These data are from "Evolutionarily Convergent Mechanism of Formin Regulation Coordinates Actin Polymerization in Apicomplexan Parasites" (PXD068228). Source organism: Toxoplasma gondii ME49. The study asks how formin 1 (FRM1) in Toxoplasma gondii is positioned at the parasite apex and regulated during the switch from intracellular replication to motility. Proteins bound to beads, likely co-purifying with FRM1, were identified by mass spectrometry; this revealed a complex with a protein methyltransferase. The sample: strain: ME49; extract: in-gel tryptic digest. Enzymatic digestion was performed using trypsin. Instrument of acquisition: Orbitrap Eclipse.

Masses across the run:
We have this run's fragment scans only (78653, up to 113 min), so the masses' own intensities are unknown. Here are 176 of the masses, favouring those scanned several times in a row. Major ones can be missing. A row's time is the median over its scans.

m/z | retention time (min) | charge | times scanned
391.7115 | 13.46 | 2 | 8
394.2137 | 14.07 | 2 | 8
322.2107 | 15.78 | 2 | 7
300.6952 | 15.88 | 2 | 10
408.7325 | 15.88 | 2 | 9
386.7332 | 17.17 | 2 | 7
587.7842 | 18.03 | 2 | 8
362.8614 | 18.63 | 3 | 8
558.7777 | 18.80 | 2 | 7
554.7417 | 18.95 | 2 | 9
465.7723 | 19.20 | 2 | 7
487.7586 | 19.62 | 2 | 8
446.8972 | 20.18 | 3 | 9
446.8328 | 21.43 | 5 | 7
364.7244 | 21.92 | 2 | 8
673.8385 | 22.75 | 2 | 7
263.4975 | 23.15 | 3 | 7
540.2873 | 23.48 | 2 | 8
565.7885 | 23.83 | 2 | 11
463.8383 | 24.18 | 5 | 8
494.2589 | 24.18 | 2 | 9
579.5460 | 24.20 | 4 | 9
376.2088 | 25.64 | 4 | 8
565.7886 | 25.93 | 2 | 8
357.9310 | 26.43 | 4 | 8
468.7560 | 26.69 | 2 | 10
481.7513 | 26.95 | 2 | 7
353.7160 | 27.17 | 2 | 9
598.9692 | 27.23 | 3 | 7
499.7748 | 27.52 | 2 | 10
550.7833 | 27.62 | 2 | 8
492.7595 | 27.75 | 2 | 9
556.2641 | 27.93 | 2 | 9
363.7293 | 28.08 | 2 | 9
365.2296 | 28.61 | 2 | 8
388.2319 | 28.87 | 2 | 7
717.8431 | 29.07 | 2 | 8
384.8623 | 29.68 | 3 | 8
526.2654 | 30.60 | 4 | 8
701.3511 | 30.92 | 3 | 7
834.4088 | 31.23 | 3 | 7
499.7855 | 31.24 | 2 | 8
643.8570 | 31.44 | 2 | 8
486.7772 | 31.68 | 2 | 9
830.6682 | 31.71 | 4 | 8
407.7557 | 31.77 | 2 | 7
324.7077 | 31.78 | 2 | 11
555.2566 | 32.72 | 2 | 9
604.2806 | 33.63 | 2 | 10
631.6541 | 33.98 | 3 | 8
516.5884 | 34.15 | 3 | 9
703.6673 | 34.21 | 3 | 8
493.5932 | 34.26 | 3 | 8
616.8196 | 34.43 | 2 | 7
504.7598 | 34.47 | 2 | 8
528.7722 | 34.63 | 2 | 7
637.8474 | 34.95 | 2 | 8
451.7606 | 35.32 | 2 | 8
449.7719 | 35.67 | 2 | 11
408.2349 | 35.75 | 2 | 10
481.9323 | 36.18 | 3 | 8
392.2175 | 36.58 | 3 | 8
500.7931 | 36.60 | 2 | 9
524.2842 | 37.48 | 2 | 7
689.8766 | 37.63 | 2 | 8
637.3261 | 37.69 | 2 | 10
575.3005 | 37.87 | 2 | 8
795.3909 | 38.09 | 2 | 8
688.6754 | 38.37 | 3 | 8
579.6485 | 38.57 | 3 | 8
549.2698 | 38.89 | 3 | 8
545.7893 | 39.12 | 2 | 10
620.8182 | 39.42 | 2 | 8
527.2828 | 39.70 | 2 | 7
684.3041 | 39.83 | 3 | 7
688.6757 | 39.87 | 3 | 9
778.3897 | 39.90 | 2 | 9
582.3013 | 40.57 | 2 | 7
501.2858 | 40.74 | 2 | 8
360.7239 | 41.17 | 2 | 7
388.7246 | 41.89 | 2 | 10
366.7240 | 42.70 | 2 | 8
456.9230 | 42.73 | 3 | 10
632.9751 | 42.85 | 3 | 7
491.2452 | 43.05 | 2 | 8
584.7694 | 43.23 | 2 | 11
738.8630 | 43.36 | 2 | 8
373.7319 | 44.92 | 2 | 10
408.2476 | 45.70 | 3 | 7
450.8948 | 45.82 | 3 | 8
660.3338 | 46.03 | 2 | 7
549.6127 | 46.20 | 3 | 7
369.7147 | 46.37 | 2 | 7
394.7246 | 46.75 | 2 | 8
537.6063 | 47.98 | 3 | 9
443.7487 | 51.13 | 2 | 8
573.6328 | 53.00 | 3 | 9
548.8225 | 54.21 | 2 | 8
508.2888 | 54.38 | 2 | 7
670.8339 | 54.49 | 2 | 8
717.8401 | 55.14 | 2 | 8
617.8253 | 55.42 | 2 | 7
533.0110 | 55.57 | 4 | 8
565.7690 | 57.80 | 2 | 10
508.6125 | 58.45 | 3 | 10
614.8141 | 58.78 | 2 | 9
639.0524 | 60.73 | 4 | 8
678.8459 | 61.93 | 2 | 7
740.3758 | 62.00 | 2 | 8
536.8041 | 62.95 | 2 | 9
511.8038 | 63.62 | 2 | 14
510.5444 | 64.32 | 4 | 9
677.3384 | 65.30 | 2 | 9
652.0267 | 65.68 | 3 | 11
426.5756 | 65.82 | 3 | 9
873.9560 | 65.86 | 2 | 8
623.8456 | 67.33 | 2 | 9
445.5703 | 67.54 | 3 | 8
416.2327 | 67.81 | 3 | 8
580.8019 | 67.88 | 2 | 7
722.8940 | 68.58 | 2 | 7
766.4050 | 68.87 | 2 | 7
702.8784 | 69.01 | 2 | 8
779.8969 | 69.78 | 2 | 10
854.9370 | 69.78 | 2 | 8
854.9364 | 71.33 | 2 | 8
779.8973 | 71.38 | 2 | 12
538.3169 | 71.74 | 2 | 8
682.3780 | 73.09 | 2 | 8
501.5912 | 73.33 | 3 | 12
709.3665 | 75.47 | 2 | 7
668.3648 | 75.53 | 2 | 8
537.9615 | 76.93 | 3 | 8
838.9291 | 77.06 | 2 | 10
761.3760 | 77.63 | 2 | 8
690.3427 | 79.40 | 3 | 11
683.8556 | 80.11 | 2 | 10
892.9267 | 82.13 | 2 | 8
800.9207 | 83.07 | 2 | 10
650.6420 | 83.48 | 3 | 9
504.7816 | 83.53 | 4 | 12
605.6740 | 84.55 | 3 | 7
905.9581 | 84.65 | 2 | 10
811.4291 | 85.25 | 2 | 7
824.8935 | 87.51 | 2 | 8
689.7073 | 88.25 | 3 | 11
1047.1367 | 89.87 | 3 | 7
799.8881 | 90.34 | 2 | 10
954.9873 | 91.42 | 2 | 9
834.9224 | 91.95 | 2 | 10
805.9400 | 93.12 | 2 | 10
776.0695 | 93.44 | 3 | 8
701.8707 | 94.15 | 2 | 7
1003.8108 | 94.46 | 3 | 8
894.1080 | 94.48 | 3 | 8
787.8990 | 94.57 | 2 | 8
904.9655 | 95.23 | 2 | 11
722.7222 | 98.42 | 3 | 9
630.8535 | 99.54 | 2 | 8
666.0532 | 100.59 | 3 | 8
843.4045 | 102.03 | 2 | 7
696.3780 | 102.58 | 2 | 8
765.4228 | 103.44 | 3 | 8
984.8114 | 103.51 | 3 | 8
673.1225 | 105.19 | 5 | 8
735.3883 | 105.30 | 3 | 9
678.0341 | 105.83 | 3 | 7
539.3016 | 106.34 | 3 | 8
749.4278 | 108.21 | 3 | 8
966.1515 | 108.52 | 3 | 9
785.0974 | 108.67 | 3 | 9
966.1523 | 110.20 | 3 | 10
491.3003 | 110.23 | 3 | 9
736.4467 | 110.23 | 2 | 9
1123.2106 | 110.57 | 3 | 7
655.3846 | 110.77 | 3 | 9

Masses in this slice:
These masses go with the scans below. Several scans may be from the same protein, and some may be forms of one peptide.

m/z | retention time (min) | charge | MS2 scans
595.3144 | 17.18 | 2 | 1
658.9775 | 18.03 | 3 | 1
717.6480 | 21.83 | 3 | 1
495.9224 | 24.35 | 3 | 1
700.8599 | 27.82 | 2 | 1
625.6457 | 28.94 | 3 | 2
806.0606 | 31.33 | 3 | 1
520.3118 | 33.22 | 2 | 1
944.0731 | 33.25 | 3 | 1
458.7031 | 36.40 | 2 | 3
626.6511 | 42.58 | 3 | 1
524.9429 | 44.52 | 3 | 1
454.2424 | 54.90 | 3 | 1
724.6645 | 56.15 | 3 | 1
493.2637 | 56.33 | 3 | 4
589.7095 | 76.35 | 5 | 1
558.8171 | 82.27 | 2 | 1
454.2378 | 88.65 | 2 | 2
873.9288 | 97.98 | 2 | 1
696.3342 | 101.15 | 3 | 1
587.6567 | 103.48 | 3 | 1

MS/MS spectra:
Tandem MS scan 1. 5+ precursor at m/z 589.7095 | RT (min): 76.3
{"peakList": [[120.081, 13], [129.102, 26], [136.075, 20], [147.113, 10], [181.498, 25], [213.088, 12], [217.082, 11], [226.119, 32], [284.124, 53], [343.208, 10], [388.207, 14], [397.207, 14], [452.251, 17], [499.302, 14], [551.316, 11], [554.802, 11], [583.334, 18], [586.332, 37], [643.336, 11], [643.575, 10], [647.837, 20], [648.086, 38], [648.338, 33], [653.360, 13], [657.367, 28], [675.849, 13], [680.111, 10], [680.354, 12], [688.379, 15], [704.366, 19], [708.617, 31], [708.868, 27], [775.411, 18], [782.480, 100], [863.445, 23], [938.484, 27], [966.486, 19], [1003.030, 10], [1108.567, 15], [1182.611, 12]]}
Assigned peaks: 120.08 (immonium F); 129.10 (y1-H2O); 136.08 (immonium Y); 147.11 (y1); 388.21 (y7++); 397.21 (b8-H2O++); 452.25 (y4); 551.32 (y5); 554.80 (y10++); 653.36 (b6); 688.38 (y6); 775.41 (y7); 863.45 (y23+++); 938.48 (y8); 1003.03 (y17++); 1108.57 (y10)
What it could be:
- IDKPQAASEEELRQQLGLYSHVTFGK | probable

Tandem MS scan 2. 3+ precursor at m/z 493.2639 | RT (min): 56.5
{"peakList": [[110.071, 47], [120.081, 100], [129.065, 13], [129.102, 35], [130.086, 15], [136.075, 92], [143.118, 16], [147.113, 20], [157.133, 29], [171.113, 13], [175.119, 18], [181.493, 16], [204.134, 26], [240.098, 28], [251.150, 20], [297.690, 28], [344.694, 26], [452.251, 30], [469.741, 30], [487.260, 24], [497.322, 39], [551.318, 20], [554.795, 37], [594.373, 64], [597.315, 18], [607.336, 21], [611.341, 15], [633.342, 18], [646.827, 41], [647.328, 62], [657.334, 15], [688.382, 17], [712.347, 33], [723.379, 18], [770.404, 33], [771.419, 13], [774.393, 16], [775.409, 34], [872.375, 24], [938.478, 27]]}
Against scan 1, the neutral mass is about 1466.74 Da lighter. Recurring here: scan 1's y1, y4, y5, y6, y7, y8 and y10++.
Assigned peaks: 110.07 (immonium H); 120.08 (immonium F); 129.10 (y1-H2O); 130.09 (y1-NH3); 136.08 (immonium Y); 143.12 (internal-LG-CO); 147.11 (y1); 171.11 (internal-LG); 204.13 (y2); 240.10 (b2-NH3); 344.69 (y6++); 452.25 (y4); 469.74 (y8++); 487.26 (precursor-H2O+++); 551.32 (y5); 554.80 (y10++); 611.34 (y11++); 657.33 (b12-H2O++); 688.38 (y6); 775.41 (y7); 938.48 (y8)
What it could be:
- QQLGLYSHVTFGK | secure

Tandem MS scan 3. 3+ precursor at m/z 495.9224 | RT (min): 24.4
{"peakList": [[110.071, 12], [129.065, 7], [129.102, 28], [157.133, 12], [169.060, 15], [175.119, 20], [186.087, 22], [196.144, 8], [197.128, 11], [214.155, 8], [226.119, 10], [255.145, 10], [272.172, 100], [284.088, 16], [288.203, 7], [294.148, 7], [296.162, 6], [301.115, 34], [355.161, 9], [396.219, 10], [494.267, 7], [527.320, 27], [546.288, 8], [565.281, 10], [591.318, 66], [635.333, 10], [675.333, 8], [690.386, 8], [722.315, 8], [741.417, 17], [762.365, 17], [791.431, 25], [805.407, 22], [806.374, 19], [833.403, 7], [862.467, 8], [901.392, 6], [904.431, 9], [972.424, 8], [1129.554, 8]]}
Assigned peaks: 175.12 (y1); 288.20 (y2); 546.29 (y4); 565.28 (y10++); 675.33 (y5); 762.37 (y6); 833.40 (y7); 904.43 (y8); 1129.55 (y10)
What it could be:
- IDKPQAASEEELR | probable
Likely interfering peptide: GQDVPSLM(+15.99)K [z=2] - 186.09 (b2); 294.15 (y2); 301.12 (b3); 494.27 (y4); 591.32 (y5); 690.39 (y6)

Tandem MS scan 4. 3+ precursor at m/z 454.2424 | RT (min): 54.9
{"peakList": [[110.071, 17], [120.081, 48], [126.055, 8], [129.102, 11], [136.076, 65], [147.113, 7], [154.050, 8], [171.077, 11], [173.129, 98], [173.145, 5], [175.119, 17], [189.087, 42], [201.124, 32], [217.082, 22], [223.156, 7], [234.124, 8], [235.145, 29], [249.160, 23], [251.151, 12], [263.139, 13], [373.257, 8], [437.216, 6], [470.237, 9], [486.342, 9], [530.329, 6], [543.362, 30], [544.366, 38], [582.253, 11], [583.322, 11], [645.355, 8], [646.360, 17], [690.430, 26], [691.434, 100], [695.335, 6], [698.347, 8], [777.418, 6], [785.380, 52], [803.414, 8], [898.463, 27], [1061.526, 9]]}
Assigned peaks: 110.07 (immonium H); 129.10 (y1-H2O); 136.08 (immonium Y); 147.11 (y1); 173.13 (a2); 201.12 (b2); 437.22 (internal-LHEG); 470.24 (y4); 583.32 (y5); 645.36 (b6-H2O); 698.35 (y6); 785.38 (y7); 898.46 (y8); 1061.53 (y9)
What it could be:
- SLVYLSDLHEGK | secure

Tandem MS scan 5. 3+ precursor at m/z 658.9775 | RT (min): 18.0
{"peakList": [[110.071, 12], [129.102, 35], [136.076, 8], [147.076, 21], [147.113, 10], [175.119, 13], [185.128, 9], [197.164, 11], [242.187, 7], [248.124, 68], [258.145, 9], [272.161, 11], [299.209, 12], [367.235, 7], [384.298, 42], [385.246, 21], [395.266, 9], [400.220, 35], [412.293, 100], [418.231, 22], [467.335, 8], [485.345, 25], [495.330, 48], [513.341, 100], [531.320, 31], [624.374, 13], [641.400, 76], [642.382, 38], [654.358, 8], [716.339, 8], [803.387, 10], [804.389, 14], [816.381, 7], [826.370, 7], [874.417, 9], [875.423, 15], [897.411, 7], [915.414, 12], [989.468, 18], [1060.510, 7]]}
Assigned peaks: 110.07 (immonium H); 129.10 (a2); 136.08 (immonium Y); 147.11 (y1); 258.15 (b3); 654.36 (y5); 826.37 (b9-H2O); 897.41 (b10-H2O); 915.41 (b10); 989.47 (y8); 1060.51 (y9)
What it could be:
- GVTSHSTSSAAGYDHLEQK | probable

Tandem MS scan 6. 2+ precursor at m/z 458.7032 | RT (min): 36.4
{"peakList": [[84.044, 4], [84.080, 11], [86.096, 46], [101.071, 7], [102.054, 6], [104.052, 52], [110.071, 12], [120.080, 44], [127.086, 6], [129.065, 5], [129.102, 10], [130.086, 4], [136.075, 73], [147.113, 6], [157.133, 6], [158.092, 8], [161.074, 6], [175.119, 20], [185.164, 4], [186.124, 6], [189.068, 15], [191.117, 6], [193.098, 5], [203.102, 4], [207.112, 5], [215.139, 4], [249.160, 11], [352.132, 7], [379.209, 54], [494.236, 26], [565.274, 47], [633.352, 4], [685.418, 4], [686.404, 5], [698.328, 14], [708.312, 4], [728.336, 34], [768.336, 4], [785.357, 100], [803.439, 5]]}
Assigned peaks: 104.05 (immonium M); 120.08 (immonium F); 136.08 (immonium Y); 158.09 (y1-NH3); 161.07 (a2); 175.12 (y1); 189.07 (b2); 352.13 (b3); 379.21 (y3); 494.24 (y4); 565.27 (y5); 728.34 (y6); 768.34 (y7-NH3); 785.36 (y7)
What it could be:
- MGYADGFR | secure

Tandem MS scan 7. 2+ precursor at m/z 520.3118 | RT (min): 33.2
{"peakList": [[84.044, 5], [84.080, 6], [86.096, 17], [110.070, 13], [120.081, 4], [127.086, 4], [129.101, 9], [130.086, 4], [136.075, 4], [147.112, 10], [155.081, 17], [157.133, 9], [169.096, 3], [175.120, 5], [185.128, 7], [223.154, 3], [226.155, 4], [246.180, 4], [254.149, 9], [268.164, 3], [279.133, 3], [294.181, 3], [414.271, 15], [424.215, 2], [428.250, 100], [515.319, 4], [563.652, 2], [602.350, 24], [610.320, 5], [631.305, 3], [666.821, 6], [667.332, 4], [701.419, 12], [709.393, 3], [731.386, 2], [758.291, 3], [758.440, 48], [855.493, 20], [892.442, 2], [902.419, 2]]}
Assigned peaks: 84.08 (immonium K-NH3); 86.10 (immonium L/I); 127.09 (internal-PG-CO); 129.10 (y1-H2O); 130.09 (y1-NH3); 147.11 (y1); 155.08 (internal-PG); 157.13 (a2); 169.10 (internal-AP); 185.13 (b2); 246.18 (y2); 254.15 (internal-PGV); 268.16 (internal-PAV); 414.27 (y4); 428.25 (y9++); 515.32 (y5); 602.35 (y6); 701.42 (y7); 758.44 (y8); 855.49 (y9)
What it could be:
- IAPGVSTPAVK | secure

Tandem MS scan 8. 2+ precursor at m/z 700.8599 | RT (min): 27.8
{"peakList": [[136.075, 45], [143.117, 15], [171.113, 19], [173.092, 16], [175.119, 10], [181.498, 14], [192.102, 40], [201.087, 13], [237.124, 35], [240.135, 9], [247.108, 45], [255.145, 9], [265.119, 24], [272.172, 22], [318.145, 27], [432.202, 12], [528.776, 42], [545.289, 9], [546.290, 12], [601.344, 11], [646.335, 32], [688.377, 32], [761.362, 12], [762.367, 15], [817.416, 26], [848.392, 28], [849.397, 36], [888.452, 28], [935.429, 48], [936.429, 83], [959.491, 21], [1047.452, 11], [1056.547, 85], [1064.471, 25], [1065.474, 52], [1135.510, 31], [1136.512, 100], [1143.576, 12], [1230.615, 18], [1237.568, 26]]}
Assigned peaks: 143.12 (a2); 171.11 (b2); 175.12 (y1); 240.14 (b3-H2O); 528.78 (y12++); 601.34 (y7); 688.38 (y8); 817.42 (y9); 888.45 (y10); 959.49 (y11); 1056.55 (y12); 1143.58 (y13); 1230.62 (y14)
What it could be:
- VASSPAAESGAGALGR | secure

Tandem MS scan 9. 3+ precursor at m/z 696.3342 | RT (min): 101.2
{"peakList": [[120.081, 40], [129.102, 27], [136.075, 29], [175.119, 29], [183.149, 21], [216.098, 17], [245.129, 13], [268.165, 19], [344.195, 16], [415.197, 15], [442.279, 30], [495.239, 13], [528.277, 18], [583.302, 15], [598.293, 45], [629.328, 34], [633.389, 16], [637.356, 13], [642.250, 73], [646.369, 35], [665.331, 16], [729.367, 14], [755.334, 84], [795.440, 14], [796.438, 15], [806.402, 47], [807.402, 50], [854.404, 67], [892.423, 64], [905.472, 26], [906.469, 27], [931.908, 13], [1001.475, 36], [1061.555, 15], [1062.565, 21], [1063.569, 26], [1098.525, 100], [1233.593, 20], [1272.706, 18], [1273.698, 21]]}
Assigned peaks: 120.08 (immonium F); 136.08 (immonium Y); 175.12 (y1); 245.13 (internal-PF); 344.20 (internal-PFV); 495.24 (b8++); 598.29 (y9++); 642.25 (y4); 755.33 (y5); 854.40 (y6); 892.42 (b7); 1001.48 (y7); 1098.53 (y8); 1233.59 (b10)
What it could be:
- AKDWLDYPPFVIC(+57.02)C(+57.02)FR | secure
Likely interfering peptide: NTAQIVSVPLGVVC(+57.02)GFPVAR [z=3] - 216.10 (b2); 415.20 (b4); 442.28 (y4); 528.28 (b5); 646.37 (y6); 806.40 (y7); 905.47 (y8); 1061.56 (y10)

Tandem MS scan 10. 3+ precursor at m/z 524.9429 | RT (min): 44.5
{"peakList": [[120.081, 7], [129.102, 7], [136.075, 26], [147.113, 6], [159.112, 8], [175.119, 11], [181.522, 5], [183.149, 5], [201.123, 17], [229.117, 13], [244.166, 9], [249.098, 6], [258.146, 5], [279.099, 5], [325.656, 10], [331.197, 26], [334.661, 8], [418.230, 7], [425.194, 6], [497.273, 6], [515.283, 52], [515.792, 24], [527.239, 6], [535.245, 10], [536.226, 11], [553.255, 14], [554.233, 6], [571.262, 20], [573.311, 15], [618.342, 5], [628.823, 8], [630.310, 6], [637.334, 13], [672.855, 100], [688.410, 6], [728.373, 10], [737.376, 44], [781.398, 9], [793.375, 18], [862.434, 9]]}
Assigned peaks: 120.08 (immonium F); 175.12 (y1); 201.12 (a2); 229.12 (b2); 515.79 (y9++); 573.31 (y10++); 628.82 (y11-NH3++); 637.33 (y11++); 672.86 (y12++); 688.41 (y6); 728.37 (y13-H2O++); 737.38 (y13++)
What it could be:
- VEAQDGERPVGLFR | secure

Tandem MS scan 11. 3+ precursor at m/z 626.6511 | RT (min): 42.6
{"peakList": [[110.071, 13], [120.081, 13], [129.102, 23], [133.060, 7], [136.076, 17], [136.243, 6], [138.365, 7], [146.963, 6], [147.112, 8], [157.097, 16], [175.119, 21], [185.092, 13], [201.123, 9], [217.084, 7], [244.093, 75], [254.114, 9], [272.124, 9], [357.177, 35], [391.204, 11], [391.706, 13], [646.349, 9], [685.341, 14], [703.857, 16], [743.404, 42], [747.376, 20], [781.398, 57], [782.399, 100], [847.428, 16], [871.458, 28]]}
Assigned peaks: 110.07 (immonium H); 157.10 (a2); 175.12 (y1); 185.09 (b2); 254.11 (b3-H2O); 272.12 (b3); 646.35 (y6); 703.86 (y14++); 743.40 (y7); 747.38 (y15++); 847.43 (y17++); 871.46 (y9)
What it could be:
- SPSLSPVDSHGAPPSSSLR | probable

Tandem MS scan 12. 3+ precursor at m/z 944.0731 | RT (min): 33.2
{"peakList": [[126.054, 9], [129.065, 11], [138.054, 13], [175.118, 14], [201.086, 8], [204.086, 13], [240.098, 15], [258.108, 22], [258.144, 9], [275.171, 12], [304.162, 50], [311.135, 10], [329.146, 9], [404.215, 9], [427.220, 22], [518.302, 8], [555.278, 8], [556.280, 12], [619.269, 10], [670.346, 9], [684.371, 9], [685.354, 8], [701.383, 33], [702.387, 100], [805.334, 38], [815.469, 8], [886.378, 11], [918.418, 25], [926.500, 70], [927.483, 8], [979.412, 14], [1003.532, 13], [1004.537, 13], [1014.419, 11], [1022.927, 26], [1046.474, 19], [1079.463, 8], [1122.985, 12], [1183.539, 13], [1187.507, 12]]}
Assigned peaks: 129.07 (b2); 175.12 (y1); 201.09 (internal-AE); 240.10 (b3-H2O); 258.11 (b3); 258.14 (internal-ISG); 304.16 (y2); 311.14 (internal-AEQ-H2O); 329.15 (internal-AEQ); 619.27 (y5); 805.33 (y7); 886.38 (y16++); 918.42 (y8); 979.41 (y18++); 1014.42 (y19-NH3++); 1022.93 (y19++); 1046.47 (y9); 1079.46 (y20++); 1122.99 (y21++); 1183.54 (y10); 1187.51 (y22++)
What it could be:
- GAEQAESISGEGENSSNHQIGEEADER | secure

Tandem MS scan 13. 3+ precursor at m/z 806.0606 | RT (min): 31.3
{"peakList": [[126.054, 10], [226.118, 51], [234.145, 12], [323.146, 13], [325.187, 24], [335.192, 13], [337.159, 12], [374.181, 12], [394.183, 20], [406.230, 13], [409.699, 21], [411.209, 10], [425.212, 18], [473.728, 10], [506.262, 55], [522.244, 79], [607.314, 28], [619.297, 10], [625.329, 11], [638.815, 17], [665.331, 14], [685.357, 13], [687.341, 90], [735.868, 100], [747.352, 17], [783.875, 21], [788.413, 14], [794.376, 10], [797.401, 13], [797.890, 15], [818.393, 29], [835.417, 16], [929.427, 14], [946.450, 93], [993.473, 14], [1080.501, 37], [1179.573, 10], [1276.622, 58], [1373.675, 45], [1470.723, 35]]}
Assigned peaks: 226.12 (internal-QP); 234.15 (y2); 323.15 (b3); 335.19 (y3); 374.18 (b7++); 394.18 (b4); 406.23 (y4); 409.70 (b8++); 425.21 (internal-AQPQ); 473.73 (b9++); 522.24 (b5); 619.30 (b6); 638.82 (y12++); 665.33 (y6); 687.34 (y13++); 735.87 (y14++); 747.35 (b7); 794.38 (y7); 818.39 (b8); 835.42 (y16++); 929.43 (b9-NH3); 946.45 (b9); 993.47 (y9); 1080.50 (y10); 1179.57 (y11); 1276.62 (y12); 1373.68 (y13); 1470.72 (y14)
What it could be:
- GQHAQPQAQPPPVSAQEC(+57.02)VATSK | secure

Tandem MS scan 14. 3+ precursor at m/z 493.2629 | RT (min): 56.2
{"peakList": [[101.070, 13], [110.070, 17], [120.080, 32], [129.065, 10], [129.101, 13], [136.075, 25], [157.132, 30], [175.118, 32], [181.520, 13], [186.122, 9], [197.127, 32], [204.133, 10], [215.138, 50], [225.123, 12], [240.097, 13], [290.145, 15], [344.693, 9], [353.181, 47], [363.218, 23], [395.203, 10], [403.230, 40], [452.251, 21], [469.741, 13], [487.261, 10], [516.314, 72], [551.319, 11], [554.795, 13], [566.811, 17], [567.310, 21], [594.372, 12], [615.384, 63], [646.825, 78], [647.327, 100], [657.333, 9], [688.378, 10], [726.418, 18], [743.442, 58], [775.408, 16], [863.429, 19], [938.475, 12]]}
Same precursor as scan 2 and at about the same time. Recurring here: scan 2's y4, y5, y6, y6++, y7, y8, y8++ and y10++.
Assigned peaks: 101.07 (a1); 110.07 (immonium H); 120.08 (immonium F); 129.10 (y1-H2O); 136.08 (immonium Y); 186.12 (y2-H2O); 204.13 (y2); 240.10 (b2-NH3); 344.69 (y6++); 353.18 (b3-NH3); 452.25 (y4); 469.74 (y8++); 487.26 (precursor-H2O+++); 551.32 (y5); 554.80 (y10++); 657.33 (b12-H2O++); 688.38 (y6); 775.41 (y7); 938.48 (y8)
What it could be:
- QQLGLYSHVTFGK | secure

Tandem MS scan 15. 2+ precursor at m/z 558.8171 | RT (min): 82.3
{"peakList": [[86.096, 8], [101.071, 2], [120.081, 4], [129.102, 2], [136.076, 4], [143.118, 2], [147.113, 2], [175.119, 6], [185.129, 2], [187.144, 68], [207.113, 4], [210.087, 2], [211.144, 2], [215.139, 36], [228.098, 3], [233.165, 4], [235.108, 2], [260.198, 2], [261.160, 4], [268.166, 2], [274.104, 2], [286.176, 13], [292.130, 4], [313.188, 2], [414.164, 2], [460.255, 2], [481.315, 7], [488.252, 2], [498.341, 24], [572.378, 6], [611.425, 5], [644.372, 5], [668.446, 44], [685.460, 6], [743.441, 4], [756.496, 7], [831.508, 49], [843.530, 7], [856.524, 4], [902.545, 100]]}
Assigned peaks: 86.10 (immonium L/I); 101.07 (immonium Q); 129.10 (y1-H2O); 147.11 (y1); 260.20 (y2); 274.10 (b3); 414.16 (b5-H2O); 572.38 (y5); 685.46 (y6); 756.50 (y7); 843.53 (y8)
What it could be:
- DGTSALAQLLK | secure
Likely interfering peptide: TLAYGLPLIR [z=2] - 175.12 (y1); 215.14 (b2); 286.18 (b3); 498.34 (y4); 611.43 (y5); 668.45 (y6); 831.51 (y7); 902.55 (y8)

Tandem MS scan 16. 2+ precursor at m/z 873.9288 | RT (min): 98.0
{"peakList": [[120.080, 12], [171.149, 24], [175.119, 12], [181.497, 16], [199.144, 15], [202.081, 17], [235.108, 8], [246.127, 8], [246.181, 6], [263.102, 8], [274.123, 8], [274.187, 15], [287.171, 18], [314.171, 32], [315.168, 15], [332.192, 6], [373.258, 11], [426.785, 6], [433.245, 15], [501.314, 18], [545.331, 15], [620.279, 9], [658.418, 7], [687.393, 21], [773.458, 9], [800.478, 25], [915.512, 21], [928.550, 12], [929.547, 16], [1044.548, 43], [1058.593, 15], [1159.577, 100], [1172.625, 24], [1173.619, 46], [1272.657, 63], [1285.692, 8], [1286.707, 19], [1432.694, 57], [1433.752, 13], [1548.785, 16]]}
Assigned peaks: 171.15 (internal-VV-CO); 175.12 (y1); 199.14 (internal-VV); 202.08 (b3); 246.13 (internal-LC(+57.02)-CO); 274.12 (internal-LC(+57.02)); 274.19 (y2); 287.17 (a4); 315.17 (b4); 373.26 (y3); 501.31 (y4); 687.39 (y5); 800.48 (y6); 915.51 (y7); 1044.55 (y8); 1159.58 (y9); 1272.66 (y10); 1432.69 (y11)
What it could be:
- SGGLC(+57.02)LDEDLWQVVR | secure

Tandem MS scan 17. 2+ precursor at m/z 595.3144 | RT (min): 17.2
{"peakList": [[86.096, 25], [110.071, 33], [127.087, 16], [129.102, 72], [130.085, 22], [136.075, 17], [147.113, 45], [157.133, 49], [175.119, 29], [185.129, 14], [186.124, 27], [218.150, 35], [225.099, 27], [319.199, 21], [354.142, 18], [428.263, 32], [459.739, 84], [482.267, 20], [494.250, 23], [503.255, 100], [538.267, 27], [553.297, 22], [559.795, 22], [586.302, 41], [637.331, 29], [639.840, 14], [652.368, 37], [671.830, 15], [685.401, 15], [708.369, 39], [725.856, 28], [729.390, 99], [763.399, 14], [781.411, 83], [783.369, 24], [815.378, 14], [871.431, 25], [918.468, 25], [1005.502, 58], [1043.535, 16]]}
Assigned peaks: 86.10 (immonium L/I); 110.07 (immonium H); 129.10 (y1-H2O); 130.09 (y1-NH3); 136.08 (immonium Y); 147.11 (y1); 157.13 (a2); 185.13 (b2); 218.15 (y2); 225.10 (internal-SH); 319.20 (y3); 354.14 (internal-SHE); 459.74 (y8++); 482.27 (y4); 494.25 (y9-H2O++); 503.26 (y9++); 538.27 (b5); 553.30 (y5); 559.80 (y10++); 637.33 (b6); 652.37 (y6); 708.37 (b7); 763.40 (y7-H2O); 781.41 (y7); 871.43 (b8); 918.47 (y8); 1005.50 (y9)
What it could be:
- ALSHEVAYTAK | secure

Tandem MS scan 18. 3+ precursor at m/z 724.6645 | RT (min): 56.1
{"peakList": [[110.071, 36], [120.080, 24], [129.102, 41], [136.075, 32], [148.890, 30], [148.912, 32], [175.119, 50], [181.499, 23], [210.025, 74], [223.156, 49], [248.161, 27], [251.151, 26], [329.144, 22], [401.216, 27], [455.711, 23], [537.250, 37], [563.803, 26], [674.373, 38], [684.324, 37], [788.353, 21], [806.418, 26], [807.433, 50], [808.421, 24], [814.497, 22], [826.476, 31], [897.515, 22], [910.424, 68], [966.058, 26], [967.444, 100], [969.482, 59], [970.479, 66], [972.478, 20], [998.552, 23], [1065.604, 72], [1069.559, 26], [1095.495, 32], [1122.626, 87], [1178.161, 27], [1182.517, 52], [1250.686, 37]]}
Assigned peaks: 120.08 (immonium F); 129.10 (y1-H2O); 248.16 (y2); 329.14 (b4-H2O); 455.71 (y8++); 537.25 (y5); 684.32 (y6); 788.35 (b9-H2O); 910.42 (y8); 967.44 (y9); 972.48 (b11-H2O); 1095.50 (y11); 1182.52 (y12)
What it could be:
- ASTSAATSELASGAGPEFSSDTK | probable

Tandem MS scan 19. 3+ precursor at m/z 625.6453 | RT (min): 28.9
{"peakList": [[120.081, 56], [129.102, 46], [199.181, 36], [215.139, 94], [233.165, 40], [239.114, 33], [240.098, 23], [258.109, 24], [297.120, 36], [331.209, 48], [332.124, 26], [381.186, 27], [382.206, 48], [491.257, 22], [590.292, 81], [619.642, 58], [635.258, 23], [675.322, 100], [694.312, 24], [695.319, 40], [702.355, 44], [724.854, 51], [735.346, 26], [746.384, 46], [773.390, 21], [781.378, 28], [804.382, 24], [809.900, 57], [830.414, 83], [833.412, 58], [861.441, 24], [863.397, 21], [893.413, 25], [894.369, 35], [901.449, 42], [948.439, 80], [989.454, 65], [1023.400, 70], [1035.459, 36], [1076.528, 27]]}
Assigned peaks: 239.11 (b2-H2O); 240.10 (b2-NH3); 297.12 (b3-NH3); 331.21 (y3); 590.29 (y6); 619.64 (precursor-H2O+++); 675.32 (y14++); 724.85 (y15++); 746.38 (y8); 781.38 (b8-H2O); 809.90 (y17++); 833.41 (y9); 948.44 (y10); 1076.53 (y11)
What it could be:
- QQGLVASDKDSGVGSDVGR | secure
Likely interfering peptide: DSFAGAGEVQGGR [z=2] - 702.36 (y7); 773.39 (y8); 830.41 (y9); 901.45 (y10)

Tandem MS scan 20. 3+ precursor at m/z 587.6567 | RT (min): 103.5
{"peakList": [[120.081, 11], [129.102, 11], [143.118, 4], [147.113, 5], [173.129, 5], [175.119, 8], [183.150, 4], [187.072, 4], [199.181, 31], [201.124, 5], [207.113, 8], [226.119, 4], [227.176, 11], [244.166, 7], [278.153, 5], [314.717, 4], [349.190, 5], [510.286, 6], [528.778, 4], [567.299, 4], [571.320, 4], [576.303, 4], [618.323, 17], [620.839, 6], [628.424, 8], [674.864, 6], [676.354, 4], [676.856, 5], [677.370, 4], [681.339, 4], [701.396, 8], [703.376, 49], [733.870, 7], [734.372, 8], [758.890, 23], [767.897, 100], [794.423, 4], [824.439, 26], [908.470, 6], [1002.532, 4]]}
Assigned peaks: 120.08 (immonium F); 173.13 (internal-LS-CO); 175.12 (y1); 187.07 (internal-EG); 199.18 (a2); 201.12 (internal-LS); 227.18 (b2); 314.72 (y5++); 510.29 (y8++); 618.32 (y10++); 628.42 (y5); 674.86 (y11++); 703.38 (y12++); 758.89 (y13-H2O++); 767.90 (y13++); 824.44 (y14++); 1002.53 (y8-NH3)
What it could be:
- LLEGLSEFEDALLRR | secure

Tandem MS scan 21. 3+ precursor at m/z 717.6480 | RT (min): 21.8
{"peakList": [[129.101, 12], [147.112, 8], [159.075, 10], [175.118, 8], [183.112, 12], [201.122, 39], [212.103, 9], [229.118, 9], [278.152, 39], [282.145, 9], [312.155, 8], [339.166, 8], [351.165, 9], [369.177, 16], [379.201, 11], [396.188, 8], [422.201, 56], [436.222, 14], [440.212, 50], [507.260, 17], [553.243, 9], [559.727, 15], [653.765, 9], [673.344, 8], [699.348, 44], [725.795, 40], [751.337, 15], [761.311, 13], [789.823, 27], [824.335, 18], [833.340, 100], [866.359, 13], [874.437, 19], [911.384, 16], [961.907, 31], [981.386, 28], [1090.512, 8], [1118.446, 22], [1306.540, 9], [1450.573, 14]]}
Assigned peaks: 159.08 (internal-TG); 175.12 (y1); 201.12 (a2); 229.12 (b2); 312.16 (b3-H2O); 369.18 (b4-H2O); 559.73 (y9++); 653.77 (y11++); 725.80 (y13++); 751.34 (y6); 761.31 (y14++); 789.82 (y15++); 824.34 (y16-H2O++); 833.34 (y16++); 866.36 (y7); 911.38 (y18++); 961.91 (y19++); 981.39 (y8); 1118.45 (y9); 1306.54 (y11); 1450.57 (y13)
What it could be:
- EVTGVSGASGSTHDDETVSC(+57.02)R | secure

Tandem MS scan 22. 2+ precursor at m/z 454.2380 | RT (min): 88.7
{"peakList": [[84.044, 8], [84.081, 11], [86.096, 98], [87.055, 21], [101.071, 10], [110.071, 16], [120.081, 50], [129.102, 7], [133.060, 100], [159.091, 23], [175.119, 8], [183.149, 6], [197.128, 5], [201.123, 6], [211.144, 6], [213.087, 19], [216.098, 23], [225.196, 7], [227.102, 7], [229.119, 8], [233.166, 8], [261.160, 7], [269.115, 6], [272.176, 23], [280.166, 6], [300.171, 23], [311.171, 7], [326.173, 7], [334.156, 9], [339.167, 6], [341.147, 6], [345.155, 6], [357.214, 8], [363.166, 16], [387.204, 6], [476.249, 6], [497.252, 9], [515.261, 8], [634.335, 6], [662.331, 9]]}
Assigned peaks: 84.04 (immonium Q-NH3); 86.10 (immonium L/I); 87.06 (immonium N); 101.07 (immonium Q); 120.08 (immonium F); 133.06 (y1); 159.09 (immonium W); 201.12 (internal-LS); 216.10 (internal-SQ); 229.12 (y2-NH3); 233.17 (internal-FL-CO); 261.16 (internal-FL); 272.18 (a2); 300.17 (b2); 345.16 (internal-SQF-H2O); 363.17 (internal-SQF); 387.20 (b3); 476.25 (internal-LSQF); 497.25 (b4-H2O); 515.26 (b4); 634.34 (a5); 662.33 (b5)
What it could be:
- WLSQFLN | secure

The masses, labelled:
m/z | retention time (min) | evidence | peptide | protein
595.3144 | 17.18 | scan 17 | ALSHEVAYTAK | Uncharacterized protein (S8GKG9)
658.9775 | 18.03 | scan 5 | GVTSHSTSSAAGYDHLEQK | Uncharacterized protein (S8GKG9)
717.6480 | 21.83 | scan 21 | EVTGVSGASGSTHDDETVSC(+57.02)R | Uncharacterized protein (S8GKG9)
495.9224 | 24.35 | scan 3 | IDKPQAASEEELR | Small GTP-binding protein sar1, putative (A0A125YHR0)
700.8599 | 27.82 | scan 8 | VASSPAAESGAGALGR | Uncharacterized protein (S8GKG9)
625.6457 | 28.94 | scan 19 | QQGLVASDKDSGVGSDVGR | Uncharacterized protein (S8GKG9)
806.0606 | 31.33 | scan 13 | GQHAQPQAQPPPVSAQEC(+57.02)VATSK | Uncharacterized protein (S8GKG9)
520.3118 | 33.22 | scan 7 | IAPGVSTPAVK | Uncharacterized protein (S8GKG9)
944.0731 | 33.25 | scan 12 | GAEQAESISGEGENSSNHQIGEEADER | Uncharacterized protein (S8GKG9)
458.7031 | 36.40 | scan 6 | MGYADGFR | Small GTP-binding protein sar1, putative (A0A125YHR0)
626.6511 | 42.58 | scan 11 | SPSLSPVDSHGAPPSSSLR | Uncharacterized protein (S8GKG9)
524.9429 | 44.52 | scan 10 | VEAQDGERPVGLFR | Uncharacterized protein (S8GKG9)
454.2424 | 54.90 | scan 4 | SLVYLSDLHEGK | Uncharacterized protein (S8GKG9)
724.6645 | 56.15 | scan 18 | ASTSAATSELASGAGPEFSSDTK | Uncharacterized protein (S8GKG9)
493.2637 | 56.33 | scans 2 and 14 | QQLGLYSHVTFGK | Small GTP-binding protein sar1, putative (A0A125YHR0)
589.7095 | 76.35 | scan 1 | IDKPQAASEEELRQQLGLYSHVTFGK | Small GTP-binding protein sar1, putative (A0A125YHR0)
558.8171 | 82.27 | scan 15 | DGTSALAQLLK | Uncharacterized protein (S8GKG9)
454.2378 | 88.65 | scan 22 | WLSQFLN | Small GTP-binding protein sar1, putative (A0A125YHR0)
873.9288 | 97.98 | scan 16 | SGGLC(+57.02)LDEDLWQVVR | Uncharacterized protein (S8GKG9)
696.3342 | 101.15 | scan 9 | AKDWLDYPPFVIC(+57.02)C(+57.02)FR | Uncharacterized protein (S8GKG9)
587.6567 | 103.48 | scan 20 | LLEGLSEFEDALLRR | Uncharacterized protein (S8GKG9)

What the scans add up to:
- Scans 1, 2, 3, 6, 14 and 22: 5 peptides of Small GTP-binding protein sar1, putative (TGME49_215060, A0A125YHR0). These scans cover residues 131-156 and 178-192 of its 192 residues.
- Scans 4, 5, 7, 8, 9, 10, 11, 12, 13, 15, 16, 17, 18, 19, 20 and 21: 16 peptides of Uncharacterized protein (TGME49_209500, S8GKG9). These scans cover residues 86-104, 509-536, 551-573, 703-725, 774-794, 1171-1181, 1488-1498, 1561-1576, 1650-1663, 1736-1762, 1946-1964, 2172-2190, 2309-2334 and 2447-2461 of its 3082 residues.